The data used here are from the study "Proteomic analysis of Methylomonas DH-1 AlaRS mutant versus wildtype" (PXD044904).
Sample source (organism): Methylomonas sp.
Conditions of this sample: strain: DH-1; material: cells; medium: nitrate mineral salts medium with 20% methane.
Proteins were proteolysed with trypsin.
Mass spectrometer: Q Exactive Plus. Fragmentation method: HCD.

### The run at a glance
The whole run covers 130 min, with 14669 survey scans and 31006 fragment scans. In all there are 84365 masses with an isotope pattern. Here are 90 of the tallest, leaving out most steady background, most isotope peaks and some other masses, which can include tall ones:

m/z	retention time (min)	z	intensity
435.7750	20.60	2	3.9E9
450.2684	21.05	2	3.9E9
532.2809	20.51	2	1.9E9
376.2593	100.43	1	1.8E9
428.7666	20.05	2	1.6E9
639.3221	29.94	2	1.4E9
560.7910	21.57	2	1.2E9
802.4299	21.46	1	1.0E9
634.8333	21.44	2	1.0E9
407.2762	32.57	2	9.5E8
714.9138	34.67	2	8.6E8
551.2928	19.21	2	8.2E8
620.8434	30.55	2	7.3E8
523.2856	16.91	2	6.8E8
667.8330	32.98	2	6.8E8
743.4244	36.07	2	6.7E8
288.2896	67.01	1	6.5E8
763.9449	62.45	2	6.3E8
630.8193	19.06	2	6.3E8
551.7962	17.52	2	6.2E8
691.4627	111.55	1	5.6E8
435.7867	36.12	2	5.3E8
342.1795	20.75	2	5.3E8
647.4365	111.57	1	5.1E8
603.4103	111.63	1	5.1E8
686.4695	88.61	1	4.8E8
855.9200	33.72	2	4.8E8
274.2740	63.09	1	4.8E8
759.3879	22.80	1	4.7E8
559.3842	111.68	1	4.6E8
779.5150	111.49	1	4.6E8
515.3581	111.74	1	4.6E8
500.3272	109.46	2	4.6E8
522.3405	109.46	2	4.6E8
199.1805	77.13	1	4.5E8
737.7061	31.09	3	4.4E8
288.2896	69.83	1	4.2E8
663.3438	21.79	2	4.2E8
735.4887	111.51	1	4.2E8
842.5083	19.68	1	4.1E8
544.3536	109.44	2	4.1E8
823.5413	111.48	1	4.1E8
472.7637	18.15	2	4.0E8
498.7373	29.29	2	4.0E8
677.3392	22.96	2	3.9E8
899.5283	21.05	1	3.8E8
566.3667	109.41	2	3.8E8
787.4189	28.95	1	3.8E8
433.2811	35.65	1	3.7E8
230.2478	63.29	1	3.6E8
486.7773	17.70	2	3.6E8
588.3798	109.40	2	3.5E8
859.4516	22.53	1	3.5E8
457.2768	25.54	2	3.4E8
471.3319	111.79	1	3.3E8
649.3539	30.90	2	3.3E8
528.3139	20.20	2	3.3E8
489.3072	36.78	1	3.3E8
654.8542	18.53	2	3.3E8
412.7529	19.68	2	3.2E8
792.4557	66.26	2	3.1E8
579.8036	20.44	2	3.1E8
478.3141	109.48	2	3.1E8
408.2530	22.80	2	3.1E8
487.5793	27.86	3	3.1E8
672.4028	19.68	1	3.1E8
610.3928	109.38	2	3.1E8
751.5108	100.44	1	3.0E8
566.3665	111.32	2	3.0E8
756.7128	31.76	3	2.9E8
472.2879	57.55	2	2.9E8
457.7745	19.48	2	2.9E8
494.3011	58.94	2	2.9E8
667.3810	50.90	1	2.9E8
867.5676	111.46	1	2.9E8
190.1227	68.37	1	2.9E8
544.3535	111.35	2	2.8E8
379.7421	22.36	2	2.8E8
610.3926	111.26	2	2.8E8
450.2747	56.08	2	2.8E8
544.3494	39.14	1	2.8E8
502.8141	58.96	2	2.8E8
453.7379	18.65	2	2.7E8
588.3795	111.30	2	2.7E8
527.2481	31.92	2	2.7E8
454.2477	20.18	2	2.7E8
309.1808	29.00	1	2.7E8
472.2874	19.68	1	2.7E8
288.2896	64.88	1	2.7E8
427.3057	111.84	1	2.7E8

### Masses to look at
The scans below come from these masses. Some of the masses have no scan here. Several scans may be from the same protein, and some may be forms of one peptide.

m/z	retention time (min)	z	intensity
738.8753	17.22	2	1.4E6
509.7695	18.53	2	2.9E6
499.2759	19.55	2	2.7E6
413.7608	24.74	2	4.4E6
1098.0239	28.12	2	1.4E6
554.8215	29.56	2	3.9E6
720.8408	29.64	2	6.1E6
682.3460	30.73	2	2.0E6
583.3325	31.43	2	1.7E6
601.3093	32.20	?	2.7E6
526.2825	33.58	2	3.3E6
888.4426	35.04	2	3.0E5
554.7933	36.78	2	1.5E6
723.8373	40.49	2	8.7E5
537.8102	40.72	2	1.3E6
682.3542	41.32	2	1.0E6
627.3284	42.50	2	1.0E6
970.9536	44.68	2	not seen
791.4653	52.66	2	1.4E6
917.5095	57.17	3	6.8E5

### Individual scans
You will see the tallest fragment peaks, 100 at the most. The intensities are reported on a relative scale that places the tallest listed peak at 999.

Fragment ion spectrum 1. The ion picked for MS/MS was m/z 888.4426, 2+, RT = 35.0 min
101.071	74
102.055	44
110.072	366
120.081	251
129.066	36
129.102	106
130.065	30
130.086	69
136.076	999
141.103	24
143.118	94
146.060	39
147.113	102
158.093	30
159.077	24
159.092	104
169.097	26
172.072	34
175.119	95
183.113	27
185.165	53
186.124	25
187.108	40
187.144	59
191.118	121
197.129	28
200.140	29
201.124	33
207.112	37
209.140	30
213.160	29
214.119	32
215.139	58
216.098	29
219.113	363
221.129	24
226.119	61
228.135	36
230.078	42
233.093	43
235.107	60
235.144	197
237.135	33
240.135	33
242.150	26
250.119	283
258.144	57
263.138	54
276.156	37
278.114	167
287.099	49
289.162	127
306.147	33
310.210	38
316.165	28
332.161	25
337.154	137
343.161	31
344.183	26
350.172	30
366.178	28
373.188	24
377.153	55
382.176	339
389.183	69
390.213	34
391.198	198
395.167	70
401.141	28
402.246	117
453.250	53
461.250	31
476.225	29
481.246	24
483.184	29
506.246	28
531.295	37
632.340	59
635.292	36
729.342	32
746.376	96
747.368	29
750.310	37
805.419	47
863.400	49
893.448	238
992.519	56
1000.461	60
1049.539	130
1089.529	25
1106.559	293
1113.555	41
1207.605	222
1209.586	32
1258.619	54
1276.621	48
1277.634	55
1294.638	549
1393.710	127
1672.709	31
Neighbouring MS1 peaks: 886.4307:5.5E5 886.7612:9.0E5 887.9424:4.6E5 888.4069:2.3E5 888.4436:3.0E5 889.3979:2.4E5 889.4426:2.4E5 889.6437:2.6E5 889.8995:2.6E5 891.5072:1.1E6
First choice: FAYVSTGGVFNTEIGGR at M+1 (0.99)
Source protein: Carrier domain-containing protein (A1356_02525, A0AA91I3M2, Methylomonas koyamae)
Ions assigned: 102.055: imm E | 120.081: imm F | 136.076: imm Y | 158.093: y1-NH3 | 159.077: int TG | 169.097: int VS-H2O | 175.119: y1 | 187.108: int VS | 191.118: a2 | 207.112: int AY-CO | 214.119: int GGV | 216.098: int NT | 219.113: b2 | 228.135: int IGG | 235.107: int AY | 235.144: int YV-CO | 263.138: int YV | 289.162: y3 | 332.161: int YVS-H2O | 344.183: int TEI | 350.172: int YVS | 382.176: b3 | 402.246: y4 | 453.250: a4 | 481.246: b4 | 632.340: y6 | 746.376: y7 | 893.448: y8 | 992.519: y9 | 1049.539: y10 | 1089.529: y11-NH3 | 1106.559: y11 | 1207.605: y12 | 1276.621: y13-H2O | 1277.634: y13-H2O M+1 | 1294.638: y13 | 1393.710: y14

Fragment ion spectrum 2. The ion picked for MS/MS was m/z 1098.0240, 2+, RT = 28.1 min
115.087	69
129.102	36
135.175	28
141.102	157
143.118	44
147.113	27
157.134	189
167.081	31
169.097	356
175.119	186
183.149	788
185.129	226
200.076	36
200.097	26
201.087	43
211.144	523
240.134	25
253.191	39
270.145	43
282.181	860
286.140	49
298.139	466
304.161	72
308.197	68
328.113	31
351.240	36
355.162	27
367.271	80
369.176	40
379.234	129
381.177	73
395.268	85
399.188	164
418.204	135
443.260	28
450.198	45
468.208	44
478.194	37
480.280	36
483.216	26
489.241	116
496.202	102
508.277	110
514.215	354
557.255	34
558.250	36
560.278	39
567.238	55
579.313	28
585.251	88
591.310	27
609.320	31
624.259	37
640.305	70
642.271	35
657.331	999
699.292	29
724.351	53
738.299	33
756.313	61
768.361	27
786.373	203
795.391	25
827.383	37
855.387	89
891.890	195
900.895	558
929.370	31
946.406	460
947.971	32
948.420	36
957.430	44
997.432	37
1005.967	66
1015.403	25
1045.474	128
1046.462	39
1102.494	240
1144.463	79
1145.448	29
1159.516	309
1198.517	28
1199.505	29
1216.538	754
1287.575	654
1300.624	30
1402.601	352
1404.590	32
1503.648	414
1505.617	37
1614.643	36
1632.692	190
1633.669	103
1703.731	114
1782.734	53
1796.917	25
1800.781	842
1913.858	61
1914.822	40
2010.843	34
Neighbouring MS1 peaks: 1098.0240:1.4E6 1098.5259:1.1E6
First choice: ALPLPAETDAGGGVC[+57.0215]EPAANER (0.99)
Source protein: Carrier domain-containing protein (A1356_02525, A0AA91I3M2, Methylomonas koyamae)
Ions assigned: 141.102: int PA-CO | 157.134: a2 | 169.097: int PA | 175.119: y1 | 183.149: int LP-CO | 185.129: b2 | 201.087: int AE | 211.144: int LP | 240.134: int PAA | 282.181: b3 | 298.139: int PAE | 304.161: y2 | 308.197: int PLP | 367.271: a4 | 369.176: int EPAA | 379.234: int PLPA | 395.268: b4 | 399.188: int PAET | 418.204: y3 | 483.216: int PAANE | 489.241: y4 | 508.277: int PLPAE | 514.215: int PAETD | 560.278: y5 | 585.251: int PAETDA | 609.320: int PLPAET | 640.305: y6-NH3 | 657.331: y6 | 768.361: y7-H2O | 786.373: y7 | 891.890: y18-H2O^2+ | 900.895: y18^2+ | 929.370: y8-NH3 | 946.406: y8 | 957.430: y19^2+ | 1005.967: y20^2+ | 1045.474: y9 | 1102.494: y10 | 1159.516: y11 | 1198.517: y12-H2O | 1199.505: y12-NH3 | 1216.538: y12 | 1287.575: y13 | 1402.601: y14 | 1503.648: y15 | 1632.692: y16 | 1703.731: y17 | 1800.781: y18 | 1913.858: y19

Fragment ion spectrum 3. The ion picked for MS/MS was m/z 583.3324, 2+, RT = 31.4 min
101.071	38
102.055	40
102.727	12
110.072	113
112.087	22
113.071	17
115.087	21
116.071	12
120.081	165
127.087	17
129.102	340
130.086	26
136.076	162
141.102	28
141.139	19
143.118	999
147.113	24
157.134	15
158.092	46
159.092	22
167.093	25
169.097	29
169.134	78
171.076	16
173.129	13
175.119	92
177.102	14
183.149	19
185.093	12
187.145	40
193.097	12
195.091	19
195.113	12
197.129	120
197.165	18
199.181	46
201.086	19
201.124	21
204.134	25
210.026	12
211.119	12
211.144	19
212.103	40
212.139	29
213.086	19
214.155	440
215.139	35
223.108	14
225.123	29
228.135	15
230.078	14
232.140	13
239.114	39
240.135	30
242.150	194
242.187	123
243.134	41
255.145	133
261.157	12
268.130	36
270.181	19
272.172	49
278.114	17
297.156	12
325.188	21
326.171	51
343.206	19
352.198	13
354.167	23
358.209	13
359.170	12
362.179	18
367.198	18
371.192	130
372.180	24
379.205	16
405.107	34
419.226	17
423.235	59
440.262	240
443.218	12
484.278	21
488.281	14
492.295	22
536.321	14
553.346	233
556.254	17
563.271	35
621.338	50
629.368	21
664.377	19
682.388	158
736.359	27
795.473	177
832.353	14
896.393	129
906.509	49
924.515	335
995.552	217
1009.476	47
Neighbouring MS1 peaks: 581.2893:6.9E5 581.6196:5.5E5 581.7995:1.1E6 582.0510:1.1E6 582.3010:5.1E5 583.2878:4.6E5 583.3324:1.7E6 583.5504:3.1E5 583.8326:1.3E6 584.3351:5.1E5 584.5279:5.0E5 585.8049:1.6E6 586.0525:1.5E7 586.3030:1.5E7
First choice: [+57.0215]-LAELELPAPR (0.85)
Source protein: Carrier domain-containing protein (A1356_02525, A0AA91I3M2, Methylomonas koyamae)
Ions assigned: 102.055: imm E | 112.087: imm R-NH3 | 141.102: int PA-CO | 143.118: a1 | 158.092: y1-NH3 | 169.097: int PA | 175.119: y1 | 183.149: int LP-CO | 201.086: int AE | 211.144: int LP | 214.155: a2 | 215.139: int EL-CO | 225.123: int EL-H2O | 242.150: b2 | 243.134: int EL | 255.145: y2-NH3 | 272.172: y2 | 343.206: y3 | 354.167: int ELE-H2O | 371.192: b3 | 372.180: int ELE | 423.235: y4-NH3 | 440.262: y4 | 484.278: b4 | 536.321: y5-NH3 | 553.346: y5 | 664.377: y6-H2O | 682.388: y6 | 795.473: y7 | 906.509: y8-H2O | 924.515: y8 | 995.552: y9

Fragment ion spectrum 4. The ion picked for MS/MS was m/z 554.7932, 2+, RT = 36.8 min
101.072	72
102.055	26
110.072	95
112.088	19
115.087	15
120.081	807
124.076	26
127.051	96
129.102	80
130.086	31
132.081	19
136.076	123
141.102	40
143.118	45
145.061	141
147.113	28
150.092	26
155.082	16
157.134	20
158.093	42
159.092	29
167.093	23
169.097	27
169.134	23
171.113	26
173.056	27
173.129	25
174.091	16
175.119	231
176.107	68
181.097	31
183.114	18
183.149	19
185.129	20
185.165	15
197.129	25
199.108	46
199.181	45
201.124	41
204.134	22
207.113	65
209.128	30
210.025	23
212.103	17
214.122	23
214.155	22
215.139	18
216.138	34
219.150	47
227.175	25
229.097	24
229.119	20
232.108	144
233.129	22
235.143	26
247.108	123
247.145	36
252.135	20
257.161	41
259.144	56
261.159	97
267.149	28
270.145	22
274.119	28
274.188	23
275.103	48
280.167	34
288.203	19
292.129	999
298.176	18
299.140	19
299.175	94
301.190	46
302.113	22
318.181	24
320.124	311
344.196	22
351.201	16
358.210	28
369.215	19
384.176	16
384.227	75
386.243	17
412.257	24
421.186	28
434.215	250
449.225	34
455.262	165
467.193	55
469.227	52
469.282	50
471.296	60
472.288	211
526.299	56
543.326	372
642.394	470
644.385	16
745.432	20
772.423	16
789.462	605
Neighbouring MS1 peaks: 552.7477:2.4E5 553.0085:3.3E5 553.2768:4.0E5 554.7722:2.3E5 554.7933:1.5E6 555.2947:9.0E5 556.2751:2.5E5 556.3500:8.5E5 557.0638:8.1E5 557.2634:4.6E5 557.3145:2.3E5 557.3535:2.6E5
First choice: [+57.0215]-DFFVAPTVR (0.80) / D[+57.0215]FFVAPTVR (0.05)
The doubt is over which residue is modified.
Source protein: Carrier domain-containing protein (A1356_02525, A0AA91I3M2, Methylomonas koyamae)
Ions assigned for the leading candidate: 112.088: imm R-NH3 | 120.081: imm F | 141.102: int AP-CO | 143.118: int VA-CO | 145.061: a1 | 158.093: y1-NH3 | 169.097: int AP | 171.113: int VA | 173.056: b1 | 173.129: int TV-CO | 175.119: y1 | 181.097: int PT-H2O | 183.114: int TV-H2O | 199.108: int PT | 201.124: int TV | 219.150: int FV-CO | 247.145: int FV | 252.135: int APT-H2O | 257.161: y2-NH3 | 270.145: int APT | 274.188: y2 | 280.167: int PTV-H2O | 292.129: a2 | 298.176: int PTV | 302.113: b2-H2O | 318.181: int FVA | 320.124: b2 | 358.210: y3-NH3 | 369.215: int VAPT | 455.262: y4-NH3 | 467.193: b3 | 472.288: y4 | 526.299: y5-NH3 | 543.326: y5 | 642.394: y6 | 789.462: y7

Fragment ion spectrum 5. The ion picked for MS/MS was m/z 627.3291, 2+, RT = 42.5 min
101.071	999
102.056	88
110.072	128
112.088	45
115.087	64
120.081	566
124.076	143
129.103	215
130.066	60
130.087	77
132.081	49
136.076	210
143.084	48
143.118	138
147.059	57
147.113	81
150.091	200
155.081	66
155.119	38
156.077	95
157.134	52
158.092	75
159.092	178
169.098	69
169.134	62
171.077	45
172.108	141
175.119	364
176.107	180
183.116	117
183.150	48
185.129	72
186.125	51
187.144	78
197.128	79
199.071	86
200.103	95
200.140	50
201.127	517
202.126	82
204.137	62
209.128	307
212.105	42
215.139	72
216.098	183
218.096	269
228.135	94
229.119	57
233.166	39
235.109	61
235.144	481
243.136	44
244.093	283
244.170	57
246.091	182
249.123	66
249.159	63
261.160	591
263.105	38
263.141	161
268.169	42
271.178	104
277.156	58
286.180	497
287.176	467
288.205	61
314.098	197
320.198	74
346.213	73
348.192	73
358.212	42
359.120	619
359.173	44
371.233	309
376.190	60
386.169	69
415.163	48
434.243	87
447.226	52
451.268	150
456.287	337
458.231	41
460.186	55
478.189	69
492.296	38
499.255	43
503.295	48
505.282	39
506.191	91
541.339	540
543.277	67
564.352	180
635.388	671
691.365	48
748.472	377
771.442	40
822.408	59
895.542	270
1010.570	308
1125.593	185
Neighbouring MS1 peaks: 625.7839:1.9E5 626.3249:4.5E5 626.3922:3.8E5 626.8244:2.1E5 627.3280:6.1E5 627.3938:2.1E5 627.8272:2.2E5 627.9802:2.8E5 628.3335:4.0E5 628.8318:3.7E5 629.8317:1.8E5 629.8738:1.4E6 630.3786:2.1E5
First choice: [+57.0215]-ADDFIALYLR (0.85)
Source protein: Carrier domain-containing protein (A1356_02525, A0AA91I3M2, Methylomonas koyamae)
Ions assigned: 101.071: a1 | 112.088: imm R-NH3 | 120.081: imm F | 136.076: imm Y | 158.092: y1-NH3 | 175.119: y1 | 216.098: a2 | 244.093: b2 | 271.178: y2-NH3 | 288.205: y2 | 348.192: int ALY | 359.120: b3 | 376.190: int DFI | 434.243: y3-NH3 | 447.226: int DFIA | 451.268: y3 | 506.191: b4 | 564.352: y4 | 635.388: y5 | 748.472: y6 | 895.542: y7 | 1010.570: y8 | 1125.593: y9

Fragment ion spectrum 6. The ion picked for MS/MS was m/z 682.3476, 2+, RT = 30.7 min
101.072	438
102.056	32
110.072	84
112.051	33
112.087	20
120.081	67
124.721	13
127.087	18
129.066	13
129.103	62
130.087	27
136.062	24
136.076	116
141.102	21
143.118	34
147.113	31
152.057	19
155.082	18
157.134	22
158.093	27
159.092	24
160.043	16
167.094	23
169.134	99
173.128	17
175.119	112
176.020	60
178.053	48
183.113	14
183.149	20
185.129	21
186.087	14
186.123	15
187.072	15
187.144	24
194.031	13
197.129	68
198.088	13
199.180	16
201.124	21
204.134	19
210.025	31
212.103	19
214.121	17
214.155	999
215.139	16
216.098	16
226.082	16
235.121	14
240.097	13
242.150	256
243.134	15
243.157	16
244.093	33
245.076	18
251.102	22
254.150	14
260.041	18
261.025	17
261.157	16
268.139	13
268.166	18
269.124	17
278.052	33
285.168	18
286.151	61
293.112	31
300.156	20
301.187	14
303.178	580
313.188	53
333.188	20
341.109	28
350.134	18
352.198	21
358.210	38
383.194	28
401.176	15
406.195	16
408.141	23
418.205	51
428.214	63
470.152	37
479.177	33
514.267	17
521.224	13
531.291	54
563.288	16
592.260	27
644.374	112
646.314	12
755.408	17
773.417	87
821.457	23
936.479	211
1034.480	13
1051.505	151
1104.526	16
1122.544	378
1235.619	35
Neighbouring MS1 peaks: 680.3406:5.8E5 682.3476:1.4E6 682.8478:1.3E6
First choice: [+57.0215]-ALADYELLDQR (0.85)
Source protein: Carrier domain-containing protein (A1356_02525, A0AA91I3M2, Methylomonas koyamae)
Ions assigned: 101.072: a1 | 102.056: imm E | 112.087: imm R-NH3 | 129.066: b1 | 136.076: imm Y | 157.134: int LA-CO | 158.093: y1-NH3 | 175.119: y1 | 185.129: int LA | 187.072: int AD | 214.155: a2 | 215.139: int EL-CO | 216.098: int DQ-CO | 242.150: b2 | 243.134: int EL | 244.093: int DQ | 285.168: y2-H2O | 286.151: y2-NH3 | 293.112: int YE | 300.156: int LAD | 303.178: y2 | 313.188: b3 | 350.134: int ADY | 401.176: y3-NH3 | 406.195: int YEL | 408.141: int DYE | 418.205: y3 | 428.214: b4 | 479.177: int ADYE | 514.267: y4-NH3 | 521.224: int DYEL | 531.291: y4 | 644.374: y5 | 755.408: y6-H2O | 773.417: y6 | 936.479: y7 | 1034.480: y8-NH3 | 1051.505: y8 | 1104.526: y9-H2O | 1122.544: y9 | 1235.619: y10

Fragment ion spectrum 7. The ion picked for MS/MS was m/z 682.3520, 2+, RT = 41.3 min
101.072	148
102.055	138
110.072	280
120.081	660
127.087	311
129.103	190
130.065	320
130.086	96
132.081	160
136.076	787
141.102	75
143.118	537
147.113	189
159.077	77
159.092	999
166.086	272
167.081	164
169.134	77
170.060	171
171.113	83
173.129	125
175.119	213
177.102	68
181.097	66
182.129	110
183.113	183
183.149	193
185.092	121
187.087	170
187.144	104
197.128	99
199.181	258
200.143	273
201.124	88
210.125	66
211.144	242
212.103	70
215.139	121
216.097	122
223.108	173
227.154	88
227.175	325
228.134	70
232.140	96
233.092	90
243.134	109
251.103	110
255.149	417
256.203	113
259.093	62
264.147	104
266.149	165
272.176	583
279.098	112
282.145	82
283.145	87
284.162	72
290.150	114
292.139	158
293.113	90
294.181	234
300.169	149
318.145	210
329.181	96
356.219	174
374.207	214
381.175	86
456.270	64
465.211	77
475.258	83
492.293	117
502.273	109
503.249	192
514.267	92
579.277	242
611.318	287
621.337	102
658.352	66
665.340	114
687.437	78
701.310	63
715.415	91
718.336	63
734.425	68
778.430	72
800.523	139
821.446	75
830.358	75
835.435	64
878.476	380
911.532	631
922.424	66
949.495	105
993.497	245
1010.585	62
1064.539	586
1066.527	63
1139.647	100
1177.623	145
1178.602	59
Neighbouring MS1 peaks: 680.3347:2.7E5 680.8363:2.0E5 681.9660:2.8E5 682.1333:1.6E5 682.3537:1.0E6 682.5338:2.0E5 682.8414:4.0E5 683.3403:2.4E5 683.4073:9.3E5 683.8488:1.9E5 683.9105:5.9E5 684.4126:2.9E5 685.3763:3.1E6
First choice: WLADGSIEFLGR (0.99)
Source protein: Carrier domain-containing protein (A1356_02525, A0AA91I3M2, Methylomonas koyamae)
Ions assigned: 102.055: imm E | 120.081: imm F | 159.092: imm W | 175.119: y1 | 232.140: y2 | 272.176: a2 | 300.169: b2 | 492.293: y4 | 621.337: y5 | 734.425: y6 | 821.446: y7 | 878.476: y8 | 993.497: y9 | 1064.539: y10 | 1177.623: y11

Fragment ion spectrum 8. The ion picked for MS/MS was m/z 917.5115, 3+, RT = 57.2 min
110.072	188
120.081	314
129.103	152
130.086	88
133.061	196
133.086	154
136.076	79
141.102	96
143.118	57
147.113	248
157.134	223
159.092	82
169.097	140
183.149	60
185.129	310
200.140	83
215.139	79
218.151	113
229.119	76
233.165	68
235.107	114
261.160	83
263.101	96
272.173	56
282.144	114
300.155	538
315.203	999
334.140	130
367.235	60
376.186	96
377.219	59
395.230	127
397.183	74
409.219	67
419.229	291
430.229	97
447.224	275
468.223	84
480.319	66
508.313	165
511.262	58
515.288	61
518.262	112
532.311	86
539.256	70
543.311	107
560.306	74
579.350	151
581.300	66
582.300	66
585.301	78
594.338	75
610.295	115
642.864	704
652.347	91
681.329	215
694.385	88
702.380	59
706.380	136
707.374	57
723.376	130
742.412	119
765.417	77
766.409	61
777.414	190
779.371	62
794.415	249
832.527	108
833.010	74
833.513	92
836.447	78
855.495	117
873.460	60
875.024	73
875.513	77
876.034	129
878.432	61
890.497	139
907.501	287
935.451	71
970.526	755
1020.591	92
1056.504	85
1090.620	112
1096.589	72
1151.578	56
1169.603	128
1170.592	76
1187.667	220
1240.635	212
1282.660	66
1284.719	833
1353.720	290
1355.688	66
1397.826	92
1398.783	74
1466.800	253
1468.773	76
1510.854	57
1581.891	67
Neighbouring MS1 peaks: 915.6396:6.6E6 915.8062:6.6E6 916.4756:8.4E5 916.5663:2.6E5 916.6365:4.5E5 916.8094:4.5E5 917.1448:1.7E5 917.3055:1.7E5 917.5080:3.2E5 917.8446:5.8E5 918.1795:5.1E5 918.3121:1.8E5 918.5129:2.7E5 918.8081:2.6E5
First choice: LADFIAAAATSHALLPPSLLAYLDPAK (0.99)
Source protein: Carrier domain-containing protein (A1356_02525, A0AA91I3M2, Methylomonas koyamae)
Ions assigned: 110.072: imm H | 120.081: imm F | 129.103: y1-H2O | 130.086: y1-NH3 | 136.076: imm Y | 141.102: int PA-CO | 147.113: y1 | 157.134: a2 | 169.097: int PA | 185.129: b2 | 200.140: y2-H2O | 218.151: y2 | 229.119: int LD | 233.165: int FI-CO | 235.107: int AY | 261.160: int FI | 263.101: int DF | 282.144: b3-H2O | 300.155: b3 | 315.203: y3 | 334.140: int ADF | 376.186: int DFI | 395.230: int LPPS | 397.183: int ATSH | 409.219: int SHAL | 419.229: a4 | 430.229: y4 | 447.224: b4 | 508.313: int PPSLL | 532.311: a5 | 543.311: y5 | 560.306: b5 | 579.350: int PPSLLA | 585.301: b12^2+ | 594.338: y11^2+ | 642.864: y12^2+ | 702.380: b7 | 706.380: y6 | 777.414: y7 | 890.497: y8 | 1090.620: y10 | 1151.578: b12-H2O | 1169.603: b12 | 1187.667: y11 | 1240.635: b13 | 1284.719: y12 | 1353.720: b14 | 1466.800: b15

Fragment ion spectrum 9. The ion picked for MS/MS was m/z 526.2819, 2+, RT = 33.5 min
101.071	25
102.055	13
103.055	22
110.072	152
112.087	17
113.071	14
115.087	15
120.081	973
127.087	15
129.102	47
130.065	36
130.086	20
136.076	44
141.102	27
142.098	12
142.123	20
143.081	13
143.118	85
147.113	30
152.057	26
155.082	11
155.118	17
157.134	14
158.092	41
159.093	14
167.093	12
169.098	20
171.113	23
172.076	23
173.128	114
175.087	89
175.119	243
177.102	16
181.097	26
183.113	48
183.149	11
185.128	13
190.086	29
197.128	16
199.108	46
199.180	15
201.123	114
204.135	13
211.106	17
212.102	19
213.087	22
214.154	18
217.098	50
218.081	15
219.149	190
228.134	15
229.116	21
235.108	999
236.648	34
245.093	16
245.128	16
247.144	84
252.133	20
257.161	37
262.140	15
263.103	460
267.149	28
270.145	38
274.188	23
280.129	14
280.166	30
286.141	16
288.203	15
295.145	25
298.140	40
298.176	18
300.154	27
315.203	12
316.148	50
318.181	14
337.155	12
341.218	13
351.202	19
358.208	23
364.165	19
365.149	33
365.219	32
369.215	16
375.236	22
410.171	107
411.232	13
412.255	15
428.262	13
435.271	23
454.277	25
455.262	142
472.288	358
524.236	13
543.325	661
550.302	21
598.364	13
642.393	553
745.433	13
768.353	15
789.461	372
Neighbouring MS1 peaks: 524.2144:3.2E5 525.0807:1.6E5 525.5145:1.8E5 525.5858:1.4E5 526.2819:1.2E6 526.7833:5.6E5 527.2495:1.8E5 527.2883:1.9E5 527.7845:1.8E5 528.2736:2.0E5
First choice: DFFVAPTVR (0.99)
Source protein: Carrier domain-containing protein (A1356_02525, A0AA91I3M2, Methylomonas koyamae)
Ions assigned: 112.087: imm R-NH3 | 120.081: imm F | 141.102: int AP-CO | 143.118: int VA-CO | 158.092: y1-NH3 | 169.098: int AP | 171.113: int VA | 173.128: int TV-CO | 175.119: y1 | 181.097: int PT-H2O | 183.113: int TV-H2O | 199.108: int PT | 201.123: int TV | 219.149: int FV-CO | 228.134: y4-NH3^2+ | 235.108: a2 | 236.648: y4^2+ | 245.093: b2-H2O | 247.144: int FV | 252.133: int APT-H2O | 257.161: y2-NH3 | 263.103: b2 | 267.149: int FF-CO | 270.145: int APT | 274.188: y2 | 280.166: int PTV-H2O | 295.145: int FF | 298.176: int PTV | 318.181: int FVA | 358.208: y3-NH3 | 369.215: int VAPT | 375.236: y3 | 410.171: b3 | 454.277: y4-H2O | 455.262: y4-NH3 | 472.288: y4 | 543.325: y5 | 642.393: y6 | 789.461: y7

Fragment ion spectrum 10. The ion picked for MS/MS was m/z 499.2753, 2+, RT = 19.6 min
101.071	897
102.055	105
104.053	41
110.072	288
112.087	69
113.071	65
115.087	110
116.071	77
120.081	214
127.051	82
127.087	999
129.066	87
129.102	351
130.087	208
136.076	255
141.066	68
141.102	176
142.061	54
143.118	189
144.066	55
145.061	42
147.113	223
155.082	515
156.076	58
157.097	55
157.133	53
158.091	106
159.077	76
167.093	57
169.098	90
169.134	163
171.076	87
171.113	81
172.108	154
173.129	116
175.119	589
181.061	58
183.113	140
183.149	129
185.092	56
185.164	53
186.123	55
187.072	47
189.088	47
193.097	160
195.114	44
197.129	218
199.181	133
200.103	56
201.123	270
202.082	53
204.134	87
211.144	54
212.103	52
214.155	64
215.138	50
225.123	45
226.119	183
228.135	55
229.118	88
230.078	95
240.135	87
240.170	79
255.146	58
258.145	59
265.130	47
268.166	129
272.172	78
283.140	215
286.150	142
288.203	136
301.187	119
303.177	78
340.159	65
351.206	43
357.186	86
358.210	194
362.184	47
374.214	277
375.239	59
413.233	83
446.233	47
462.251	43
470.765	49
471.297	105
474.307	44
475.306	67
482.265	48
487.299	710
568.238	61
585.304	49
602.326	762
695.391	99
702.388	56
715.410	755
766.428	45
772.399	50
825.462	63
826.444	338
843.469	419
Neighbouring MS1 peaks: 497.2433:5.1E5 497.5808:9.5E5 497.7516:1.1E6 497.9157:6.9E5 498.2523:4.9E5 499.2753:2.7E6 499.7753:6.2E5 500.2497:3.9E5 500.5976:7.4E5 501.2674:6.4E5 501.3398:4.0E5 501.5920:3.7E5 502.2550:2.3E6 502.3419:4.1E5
First choice: GPQLDLAQR (0.99)
Source protein: Carrier domain-containing protein (A1356_02525, A0AA91I3M2, Methylomonas koyamae)
Ions assigned: 101.071: imm Q | 112.087: imm R-NH3 | 127.087: a2 | 155.082: b2 | 158.091: y1-NH3 | 172.108: int AQ-CO | 175.119: y1 | 200.103: int AQ | 201.123: int LD-CO | 226.119: int PQ | 229.118: int LD | 255.146: a3 | 265.130: b3-H2O | 283.140: b3 | 286.150: y2-NH3 | 303.177: y2 | 357.186: y3-NH3 | 358.210: y6^2+ | 374.214: y3 | 413.233: y7-H2O^2+ | 462.251: y8-NH3^2+ | 470.765: y8^2+ | 487.299: y4 | 585.304: y5-NH3 | 602.326: y5 | 715.410: y6 | 825.462: y7-H2O | 826.444: y7-NH3 | 843.469: y7

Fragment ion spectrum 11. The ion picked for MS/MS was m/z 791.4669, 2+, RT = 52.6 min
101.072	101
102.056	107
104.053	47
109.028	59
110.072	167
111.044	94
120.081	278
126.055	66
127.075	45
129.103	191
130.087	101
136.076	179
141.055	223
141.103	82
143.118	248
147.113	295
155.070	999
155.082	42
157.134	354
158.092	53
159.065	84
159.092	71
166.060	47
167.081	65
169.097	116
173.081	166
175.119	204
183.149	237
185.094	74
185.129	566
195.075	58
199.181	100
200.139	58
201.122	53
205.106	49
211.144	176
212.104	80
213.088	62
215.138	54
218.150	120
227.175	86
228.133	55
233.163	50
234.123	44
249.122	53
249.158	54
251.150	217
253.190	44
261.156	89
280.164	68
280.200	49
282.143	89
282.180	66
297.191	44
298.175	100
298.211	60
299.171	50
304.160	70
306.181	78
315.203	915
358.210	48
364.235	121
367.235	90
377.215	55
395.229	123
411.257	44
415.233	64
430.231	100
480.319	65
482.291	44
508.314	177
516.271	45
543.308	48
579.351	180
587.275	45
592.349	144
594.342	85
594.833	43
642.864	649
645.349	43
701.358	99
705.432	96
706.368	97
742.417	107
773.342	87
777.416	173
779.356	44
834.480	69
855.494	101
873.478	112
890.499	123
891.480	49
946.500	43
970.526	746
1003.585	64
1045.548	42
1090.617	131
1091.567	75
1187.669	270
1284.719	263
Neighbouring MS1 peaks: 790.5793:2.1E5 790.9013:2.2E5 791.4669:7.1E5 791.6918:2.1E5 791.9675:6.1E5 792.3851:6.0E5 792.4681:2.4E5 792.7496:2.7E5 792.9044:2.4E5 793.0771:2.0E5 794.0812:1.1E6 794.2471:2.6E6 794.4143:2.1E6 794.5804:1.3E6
Compared with scan 8, this peptide measures about 1168.59 Da lighter. Shared peaks include that scan's y4, y7, y8, y10, y11, y11^2+, y12 and y12^2+. Shifted by that mass: that scan's b14 to 185.129 (b2 here), b15 to 298.211 (b3 here).
First choice: ALLPPSLLAYLDPAK (0.99)
Source protein: Carrier domain-containing protein (A1356_02525, A0AA91I3M2, Methylomonas koyamae)
Ions assigned: 129.103: y1-H2O | 130.087: y1-NH3 | 136.076: imm Y | 147.113: y1 | 157.134: a2 | 185.129: b2 | 200.139: y2-H2O | 201.122: y2-NH3 | 218.150: y2 | 280.200: b3-H2O | 282.143: int PPS | 297.191: y3-H2O | 298.175: y3-NH3 | 298.211: b3 | 315.203: y3 | 395.229: int LPPS | 430.231: y4 | 508.314: int PPSLL | 579.351: b6 | 594.342: y11^2+ | 642.864: y12^2+ | 777.416: y7 | 873.478: y8-NH3 | 890.499: y8 | 1003.585: y9 | 1090.617: y10 | 1187.669: y11 | 1284.719: y12

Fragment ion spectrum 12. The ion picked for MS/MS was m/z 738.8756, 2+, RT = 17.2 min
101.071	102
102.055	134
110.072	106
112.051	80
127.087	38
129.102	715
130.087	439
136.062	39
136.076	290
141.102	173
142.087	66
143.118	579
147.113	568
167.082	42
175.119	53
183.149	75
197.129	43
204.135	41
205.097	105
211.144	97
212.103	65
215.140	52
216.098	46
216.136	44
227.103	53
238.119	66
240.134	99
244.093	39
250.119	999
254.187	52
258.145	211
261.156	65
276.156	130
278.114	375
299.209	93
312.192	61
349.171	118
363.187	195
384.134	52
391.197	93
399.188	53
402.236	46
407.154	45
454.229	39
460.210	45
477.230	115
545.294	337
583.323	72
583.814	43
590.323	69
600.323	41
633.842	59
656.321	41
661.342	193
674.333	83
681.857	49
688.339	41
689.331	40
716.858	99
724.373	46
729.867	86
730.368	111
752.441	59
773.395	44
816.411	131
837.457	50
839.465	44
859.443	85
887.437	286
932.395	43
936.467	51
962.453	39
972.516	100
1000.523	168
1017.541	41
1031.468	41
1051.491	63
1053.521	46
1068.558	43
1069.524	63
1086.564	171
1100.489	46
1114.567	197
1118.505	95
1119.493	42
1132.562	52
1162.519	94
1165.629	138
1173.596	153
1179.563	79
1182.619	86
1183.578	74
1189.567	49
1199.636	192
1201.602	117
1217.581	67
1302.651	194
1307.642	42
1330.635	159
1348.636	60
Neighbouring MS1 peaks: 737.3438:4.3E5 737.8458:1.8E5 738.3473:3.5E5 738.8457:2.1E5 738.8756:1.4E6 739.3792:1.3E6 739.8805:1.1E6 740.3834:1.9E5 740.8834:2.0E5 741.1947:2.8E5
First choice: [+57.0215]-GYLNRPELNSEK (0.90)
Source protein: Carrier domain-containing protein (A1356_02525, A0AA91I3M2, Methylomonas koyamae)
Ions assigned: 102.055: imm E | 129.102: y1-H2O | 130.087: y1-NH3 | 136.076: imm Y | 147.113: y1 | 227.103: int PE | 250.119: a2 | 258.145: y2-H2O | 276.156: y2 | 278.114: b2 | 363.187: y3 | 391.197: b3 | 454.229: int PELN | 460.210: y4-NH3 | 477.230: y4 | 590.323: y5 | 600.323: y10^2+ | 661.342: b5 | 681.857: y11^2+ | 729.867: precursor-H2O^2+ | 730.368: precursor-NH3^2+ | 816.411: y7 | 859.443: a7 | 887.437: b7 | 972.516: y8 | 1000.523: b8 | 1068.558: y9-H2O | 1069.524: y9-NH3 | 1086.564: y9 | 1114.567: b9 | 1173.596: a10 | 1182.619: y10-NH3 | 1183.578: b10-H2O | 1199.636: y10 | 1201.602: b10 | 1302.651: a11 | 1330.635: b11

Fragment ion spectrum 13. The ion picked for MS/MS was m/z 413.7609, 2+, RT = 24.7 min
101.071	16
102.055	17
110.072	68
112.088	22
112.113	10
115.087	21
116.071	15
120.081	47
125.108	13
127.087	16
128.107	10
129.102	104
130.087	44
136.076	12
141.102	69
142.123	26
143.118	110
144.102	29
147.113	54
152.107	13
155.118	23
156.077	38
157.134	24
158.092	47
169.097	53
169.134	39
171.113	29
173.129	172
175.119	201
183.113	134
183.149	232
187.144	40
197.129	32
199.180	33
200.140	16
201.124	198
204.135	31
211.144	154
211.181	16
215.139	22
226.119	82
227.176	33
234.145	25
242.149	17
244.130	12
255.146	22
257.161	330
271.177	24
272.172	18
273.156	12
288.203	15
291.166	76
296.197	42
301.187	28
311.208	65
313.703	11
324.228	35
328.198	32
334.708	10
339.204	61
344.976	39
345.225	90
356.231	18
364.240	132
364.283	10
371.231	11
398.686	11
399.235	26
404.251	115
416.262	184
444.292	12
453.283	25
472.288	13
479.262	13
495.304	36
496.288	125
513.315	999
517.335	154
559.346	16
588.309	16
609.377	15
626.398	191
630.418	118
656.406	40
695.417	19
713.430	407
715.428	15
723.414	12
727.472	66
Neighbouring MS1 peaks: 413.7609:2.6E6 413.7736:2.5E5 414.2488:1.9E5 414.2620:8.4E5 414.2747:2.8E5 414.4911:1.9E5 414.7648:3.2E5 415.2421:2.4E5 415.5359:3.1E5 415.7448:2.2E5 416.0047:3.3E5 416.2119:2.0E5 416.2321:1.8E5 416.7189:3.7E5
First choice: ISLPAGIR (0.99)
Source protein: Carrier domain-containing protein (A1356_02525, A0AA91I3M2, Methylomonas koyamae)
Ions assigned: 112.088: imm R-NH3 | 141.102: int PA-CO | 143.118: int GI-CO | 158.092: y1-NH3 | 169.097: int PA | 171.113: int GI | 173.129: a2 | 175.119: y1 | 183.113: b2-H2O | 183.149: int LP-CO | 201.124: b2 | 211.144: int LP | 226.119: int PAG | 242.149: int AGI | 257.161: y5^2+ | 271.177: y2-NH3 | 288.203: y2 | 296.197: b3-H2O | 313.703: y6^2+ | 328.198: y3-NH3 | 339.204: int LPAG | 345.225: y3 | 399.235: y4-NH3 | 416.262: y4 | 496.288: y5-NH3 | 513.315: y5 | 609.377: y6-NH3 | 626.398: y6 | 695.417: y7-H2O | 713.430: y7

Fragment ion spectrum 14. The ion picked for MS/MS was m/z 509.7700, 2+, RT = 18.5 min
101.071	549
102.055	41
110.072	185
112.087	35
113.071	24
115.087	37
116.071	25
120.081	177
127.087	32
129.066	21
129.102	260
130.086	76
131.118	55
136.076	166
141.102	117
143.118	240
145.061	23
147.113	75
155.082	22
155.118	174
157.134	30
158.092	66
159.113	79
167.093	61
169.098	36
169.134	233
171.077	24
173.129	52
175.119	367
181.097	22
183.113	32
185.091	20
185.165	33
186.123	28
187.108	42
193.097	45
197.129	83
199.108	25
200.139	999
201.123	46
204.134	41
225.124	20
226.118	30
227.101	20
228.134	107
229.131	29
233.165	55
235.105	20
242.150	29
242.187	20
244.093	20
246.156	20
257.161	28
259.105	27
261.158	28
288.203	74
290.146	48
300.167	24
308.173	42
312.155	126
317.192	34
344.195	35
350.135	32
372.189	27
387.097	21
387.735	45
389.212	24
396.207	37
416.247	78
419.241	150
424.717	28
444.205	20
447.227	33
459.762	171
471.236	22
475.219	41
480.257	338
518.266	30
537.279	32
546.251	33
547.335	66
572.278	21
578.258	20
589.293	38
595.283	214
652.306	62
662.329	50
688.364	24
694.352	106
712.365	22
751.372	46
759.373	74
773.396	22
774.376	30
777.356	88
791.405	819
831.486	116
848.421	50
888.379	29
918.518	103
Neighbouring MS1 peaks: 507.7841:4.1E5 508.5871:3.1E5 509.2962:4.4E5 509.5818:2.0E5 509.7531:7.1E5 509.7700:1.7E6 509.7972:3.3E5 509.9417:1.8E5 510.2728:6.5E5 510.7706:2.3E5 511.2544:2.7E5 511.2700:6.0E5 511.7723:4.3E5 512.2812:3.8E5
First choice: [+57.0215]-AVPVDYAAR (0.85)
Source protein: Carrier domain-containing protein (A1356_02525, A0AA91I3M2, Methylomonas koyamae)
Ions assigned: 101.071: a1 | 112.087: imm R-NH3 | 129.066: b1 | 136.076: imm Y | 158.092: y1-NH3 | 169.134: int VP-CO | 175.119: y1 | 197.129: int VP | 200.139: a2 | 228.134: b2 | 229.131: y2-NH3 | 246.156: y2 | 300.167: y3-NH3 | 312.155: int PVD | 317.192: y3 | 350.135: int DYA | 396.207: y7^2+ | 475.219: int PVDY | 480.257: y4 | 578.258: y5-NH3 | 595.283: y5 | 694.352: y6 | 774.376: y7-NH3 | 791.405: y7

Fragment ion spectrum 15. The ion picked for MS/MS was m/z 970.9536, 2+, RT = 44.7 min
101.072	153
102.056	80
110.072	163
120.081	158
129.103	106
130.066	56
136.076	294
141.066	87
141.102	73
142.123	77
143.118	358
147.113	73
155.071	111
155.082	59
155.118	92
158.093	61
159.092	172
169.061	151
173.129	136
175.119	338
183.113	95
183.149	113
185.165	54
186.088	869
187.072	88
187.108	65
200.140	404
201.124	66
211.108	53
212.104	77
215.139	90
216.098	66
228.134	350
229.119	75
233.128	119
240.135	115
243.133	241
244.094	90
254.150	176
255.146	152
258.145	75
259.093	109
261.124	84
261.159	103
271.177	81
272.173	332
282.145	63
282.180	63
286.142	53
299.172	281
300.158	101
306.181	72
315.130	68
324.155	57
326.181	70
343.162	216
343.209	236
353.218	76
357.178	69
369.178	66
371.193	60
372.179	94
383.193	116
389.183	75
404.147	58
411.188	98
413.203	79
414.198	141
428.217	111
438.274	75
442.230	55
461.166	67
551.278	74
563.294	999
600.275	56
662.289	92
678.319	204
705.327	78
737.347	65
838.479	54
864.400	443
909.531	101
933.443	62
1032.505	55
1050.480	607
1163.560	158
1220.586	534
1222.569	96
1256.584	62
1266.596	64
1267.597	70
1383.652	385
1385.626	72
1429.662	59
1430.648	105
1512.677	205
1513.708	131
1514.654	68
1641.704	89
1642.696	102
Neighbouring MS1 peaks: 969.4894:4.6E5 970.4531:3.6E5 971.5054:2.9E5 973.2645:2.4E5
First choice: ANLEEYGLWWDGYAPR at M+1 (0.99)
Source protein: Carrier domain-containing protein (A1356_02525, A0AA91I3M2, Methylomonas koyamae)
Ions assigned: 102.056: imm E | 136.076: imm Y | 158.093: a2 | 159.092: imm W | 169.061: b2-NH3 | 175.119: y1 | 186.088: b2 | 200.140: int NL-CO | 215.139: int LE-CO | 228.134: int NL | 243.133: int LE | 255.146: y2-NH3 | 259.093: int EE | 271.177: a3 | 272.173: y2 | 282.145: b3-NH3 | 299.172: b3 | 326.181: y3-NH3 | 343.209: y3 | 357.178: int NLE | 372.179: int LEE | 389.183: int GYAP | 411.188: b4-NH3 | 428.217: b4 | 563.294: y5 | 678.319: y6 | 864.400: y7 | 1050.480: y8 | 1163.560: y9 | 1220.586: y10 | 1383.652: y11

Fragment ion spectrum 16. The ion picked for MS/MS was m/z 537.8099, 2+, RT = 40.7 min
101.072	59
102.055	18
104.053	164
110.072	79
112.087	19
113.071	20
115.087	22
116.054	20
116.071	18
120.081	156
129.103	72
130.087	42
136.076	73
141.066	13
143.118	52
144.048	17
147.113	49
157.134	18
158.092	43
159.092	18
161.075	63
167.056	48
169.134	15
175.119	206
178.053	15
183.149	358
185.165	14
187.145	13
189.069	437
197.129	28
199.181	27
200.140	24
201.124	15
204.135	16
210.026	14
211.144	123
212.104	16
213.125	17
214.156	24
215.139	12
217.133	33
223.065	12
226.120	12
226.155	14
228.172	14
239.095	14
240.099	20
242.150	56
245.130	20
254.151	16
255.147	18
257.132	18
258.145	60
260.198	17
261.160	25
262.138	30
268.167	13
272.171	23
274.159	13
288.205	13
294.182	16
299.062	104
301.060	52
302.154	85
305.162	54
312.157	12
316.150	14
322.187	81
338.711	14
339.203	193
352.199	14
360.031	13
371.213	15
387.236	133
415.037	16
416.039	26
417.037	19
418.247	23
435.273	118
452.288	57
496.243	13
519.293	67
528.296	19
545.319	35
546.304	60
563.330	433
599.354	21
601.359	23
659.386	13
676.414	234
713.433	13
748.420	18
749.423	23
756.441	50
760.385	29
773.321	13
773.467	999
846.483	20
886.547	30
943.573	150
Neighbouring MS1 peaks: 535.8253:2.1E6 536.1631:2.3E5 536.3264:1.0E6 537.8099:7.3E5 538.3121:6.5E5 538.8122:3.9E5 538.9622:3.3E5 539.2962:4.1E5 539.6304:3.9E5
First choice: MGLPIQIFR (0.99)
Source protein: Carrier domain-containing protein (A1356_02525, A0AA91I3M2, Methylomonas koyamae)
Ions assigned: 101.072: imm Q | 104.053: imm M | 112.087: imm R-NH3 | 120.081: imm F | 158.092: y1-NH3 | 161.075: a2 | 175.119: y1 | 183.149: int LP-CO | 189.069: b2 | 211.144: int LP | 214.156: int IQ-CO | 242.150: int IQ | 261.160: int IF | 268.167: int GLP | 274.159: a3 | 302.154: b3 | 305.162: y2-NH3 | 322.187: y2 | 338.711: y5^2+ | 339.203: int PIQ | 387.236: y6^2+ | 418.247: y3-NH3 | 435.273: y3 | 452.288: int LPIQ | 545.319: y4-H2O | 546.304: y4-NH3 | 563.330: y4 | 599.354: int PIQIF | 659.386: y5-NH3 | 676.414: y5 | 756.441: y6-NH3 | 773.467: y6 | 886.547: y7 | 943.573: y8

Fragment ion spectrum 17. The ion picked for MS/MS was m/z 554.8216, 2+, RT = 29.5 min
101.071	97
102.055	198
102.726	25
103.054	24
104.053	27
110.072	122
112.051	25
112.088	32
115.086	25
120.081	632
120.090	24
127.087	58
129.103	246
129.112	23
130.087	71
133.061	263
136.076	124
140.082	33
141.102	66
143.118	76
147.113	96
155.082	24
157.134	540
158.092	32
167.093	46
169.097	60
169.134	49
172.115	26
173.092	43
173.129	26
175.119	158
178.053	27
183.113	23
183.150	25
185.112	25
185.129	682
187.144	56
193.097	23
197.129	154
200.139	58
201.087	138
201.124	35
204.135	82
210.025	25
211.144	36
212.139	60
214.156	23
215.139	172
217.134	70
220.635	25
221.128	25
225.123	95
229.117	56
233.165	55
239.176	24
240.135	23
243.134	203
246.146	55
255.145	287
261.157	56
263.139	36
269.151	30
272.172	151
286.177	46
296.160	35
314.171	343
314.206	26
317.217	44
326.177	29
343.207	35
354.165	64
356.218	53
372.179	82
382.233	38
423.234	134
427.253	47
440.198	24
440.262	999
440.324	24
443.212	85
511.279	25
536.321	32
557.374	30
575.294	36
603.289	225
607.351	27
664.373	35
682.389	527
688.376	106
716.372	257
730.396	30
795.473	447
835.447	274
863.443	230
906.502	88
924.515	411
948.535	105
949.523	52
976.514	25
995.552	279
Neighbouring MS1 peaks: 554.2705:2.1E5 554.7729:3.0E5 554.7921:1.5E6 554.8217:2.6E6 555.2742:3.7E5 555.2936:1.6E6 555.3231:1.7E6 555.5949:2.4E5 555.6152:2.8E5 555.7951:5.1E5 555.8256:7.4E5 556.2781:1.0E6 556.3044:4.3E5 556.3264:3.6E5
Against scan 3, this peptide measures about 57.02 Da lighter. Recurring here: scan 3's y1, y2, y3, y4, y6, y7, y8 and y9. Moved by the same mass: that scan's b2 to 185.129, b3 to 314.171, b4 to 427.253.
First choice: LAELELPAPR (0.99)
Source protein: Carrier domain-containing protein (A1356_02525, A0AA91I3M2, Methylomonas koyamae)
Ions assigned: 102.055: imm E | 112.088: imm R-NH3 | 129.112: imm R | 141.102: int PA-CO | 157.134: a2 | 158.092: y1-NH3 | 169.097: int PA | 173.092: int AE-CO | 175.119: y1 | 183.150: int LP-CO | 185.129: b2 | 201.087: int AE | 211.144: int LP | 215.139: int EL-CO | 225.123: int EL-H2O | 243.134: int EL | 255.145: y2-NH3 | 272.172: y2 | 286.177: a3 | 296.160: b3-H2O | 314.171: b3 | 343.207: y3 | 354.165: int ELE-H2O | 356.218: int LEL | 372.179: int ELE | 423.234: y4-NH3 | 427.253: b4 | 440.262: y4 | 443.212: int AELE | 536.321: y5-NH3 | 664.373: y6-H2O | 682.389: y6 | 795.473: y7 | 906.502: y8-H2O | 924.515: y8 | 995.552: y9

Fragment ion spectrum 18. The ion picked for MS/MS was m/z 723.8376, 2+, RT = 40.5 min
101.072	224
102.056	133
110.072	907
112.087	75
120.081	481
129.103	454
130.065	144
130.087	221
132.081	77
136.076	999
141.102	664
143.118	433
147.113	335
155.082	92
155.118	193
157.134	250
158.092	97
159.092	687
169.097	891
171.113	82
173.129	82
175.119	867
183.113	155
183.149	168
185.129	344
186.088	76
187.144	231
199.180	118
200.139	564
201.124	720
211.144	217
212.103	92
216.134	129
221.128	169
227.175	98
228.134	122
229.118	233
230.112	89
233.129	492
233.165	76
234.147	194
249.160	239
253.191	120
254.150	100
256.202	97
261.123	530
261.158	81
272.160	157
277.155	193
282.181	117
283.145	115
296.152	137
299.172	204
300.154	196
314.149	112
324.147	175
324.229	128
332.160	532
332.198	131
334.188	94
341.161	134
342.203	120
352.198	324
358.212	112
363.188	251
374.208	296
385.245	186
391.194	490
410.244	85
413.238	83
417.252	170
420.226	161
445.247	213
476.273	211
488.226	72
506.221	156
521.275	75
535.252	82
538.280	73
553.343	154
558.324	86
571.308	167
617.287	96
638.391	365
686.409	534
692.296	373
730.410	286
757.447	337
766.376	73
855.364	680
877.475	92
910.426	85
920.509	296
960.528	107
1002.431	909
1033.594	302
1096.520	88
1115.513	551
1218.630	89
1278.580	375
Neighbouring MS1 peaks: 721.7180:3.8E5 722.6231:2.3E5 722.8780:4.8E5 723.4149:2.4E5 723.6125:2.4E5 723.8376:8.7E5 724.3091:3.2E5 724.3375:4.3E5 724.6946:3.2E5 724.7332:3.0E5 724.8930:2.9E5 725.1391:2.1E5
First choice: APYLFYWDTDR (0.99)
Source protein: Carrier domain-containing protein (A1356_02525, A0AA91I3M2, Methylomonas koyamae)
Ions assigned: 112.087: imm R-NH3 | 120.081: imm F | 136.076: imm Y | 141.102: a2 | 158.092: y1-NH3 | 159.092: imm W | 169.097: b2 | 175.119: y1 | 314.149: b3-H2O | 332.160: b3 | 374.208: int PYL | 391.194: y3 | 417.252: a4 | 445.247: b4 | 506.221: y4 | 521.275: int PYLF | 692.296: y5 | 855.364: y6 | 1002.431: y7 | 1115.513: y8 | 1278.580: y9

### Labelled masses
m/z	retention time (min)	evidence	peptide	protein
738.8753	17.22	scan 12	[+57.0215]-GYLNRPELNSEK	Carrier domain-containing protein (A0AA91I3M2)
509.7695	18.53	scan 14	[+57.0215]-AVPVDYAAR	Carrier domain-containing protein (A0AA91I3M2)
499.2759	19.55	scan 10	GPQLDLAQR	Carrier domain-containing protein (A0AA91I3M2)
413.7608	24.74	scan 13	ISLPAGIR	Carrier domain-containing protein (A0AA91I3M2)
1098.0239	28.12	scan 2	ALPLPAETDAGGGVC[+57.0215]EPAANER	Carrier domain-containing protein (A0AA91I3M2)
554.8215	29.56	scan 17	LAELELPAPR	Carrier domain-containing protein (A0AA91I3M2)
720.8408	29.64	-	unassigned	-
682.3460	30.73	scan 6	[+57.0215]-ALADYELLDQR	Carrier domain-containing protein (A0AA91I3M2)
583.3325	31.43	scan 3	[+57.0215]-LAELELPAPR	Carrier domain-containing protein (A0AA91I3M2)
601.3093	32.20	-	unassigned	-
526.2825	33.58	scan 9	DFFVAPTVR	Carrier domain-containing protein (A0AA91I3M2)
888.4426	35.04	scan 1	FAYVSTGGVFNTEIGGR at M+1	Carrier domain-containing protein (A0AA91I3M2)
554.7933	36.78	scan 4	[+57.0215]-DFFVAPTVR (site uncertain)	Carrier domain-containing protein (A0AA91I3M2)
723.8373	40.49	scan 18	APYLFYWDTDR	Carrier domain-containing protein (A0AA91I3M2)
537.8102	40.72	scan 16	MGLPIQIFR	Carrier domain-containing protein (A0AA91I3M2)
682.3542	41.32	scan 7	WLADGSIEFLGR	Carrier domain-containing protein (A0AA91I3M2)
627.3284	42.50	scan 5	[+57.0215]-ADDFIALYLR	Carrier domain-containing protein (A0AA91I3M2)
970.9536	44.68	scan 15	ANLEEYGLWWDGYAPR at M+1	Carrier domain-containing protein (A0AA91I3M2)
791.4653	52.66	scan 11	ALLPPSLLAYLDPAK	Carrier domain-containing protein (A0AA91I3M2)
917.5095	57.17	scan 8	LADFIAAAATSHALLPPSLLAYLDPAK	Carrier domain-containing protein (A0AA91I3M2)

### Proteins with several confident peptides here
- Scans 1, 2, 3, 4, 5, 6, 7, 8, 9, 10, 11, 12, 13, 14, 15, 16, 17 and 18: 16 peptides of Carrier domain-containing protein (A1356_02525, A0AA91I3M2, Methylomonas koyamae). These scans cover residues 1488-1498, 1509-1517, 1628-1635, 1747-1773, 1865-1876, 1899-1910, 2006-2027, 2079-2087, 2184-2199, 2268-2284, 2321-2329, 2344-2353, 2370-2378, 2441-2451 and 2470-2479 of its 2508 residues.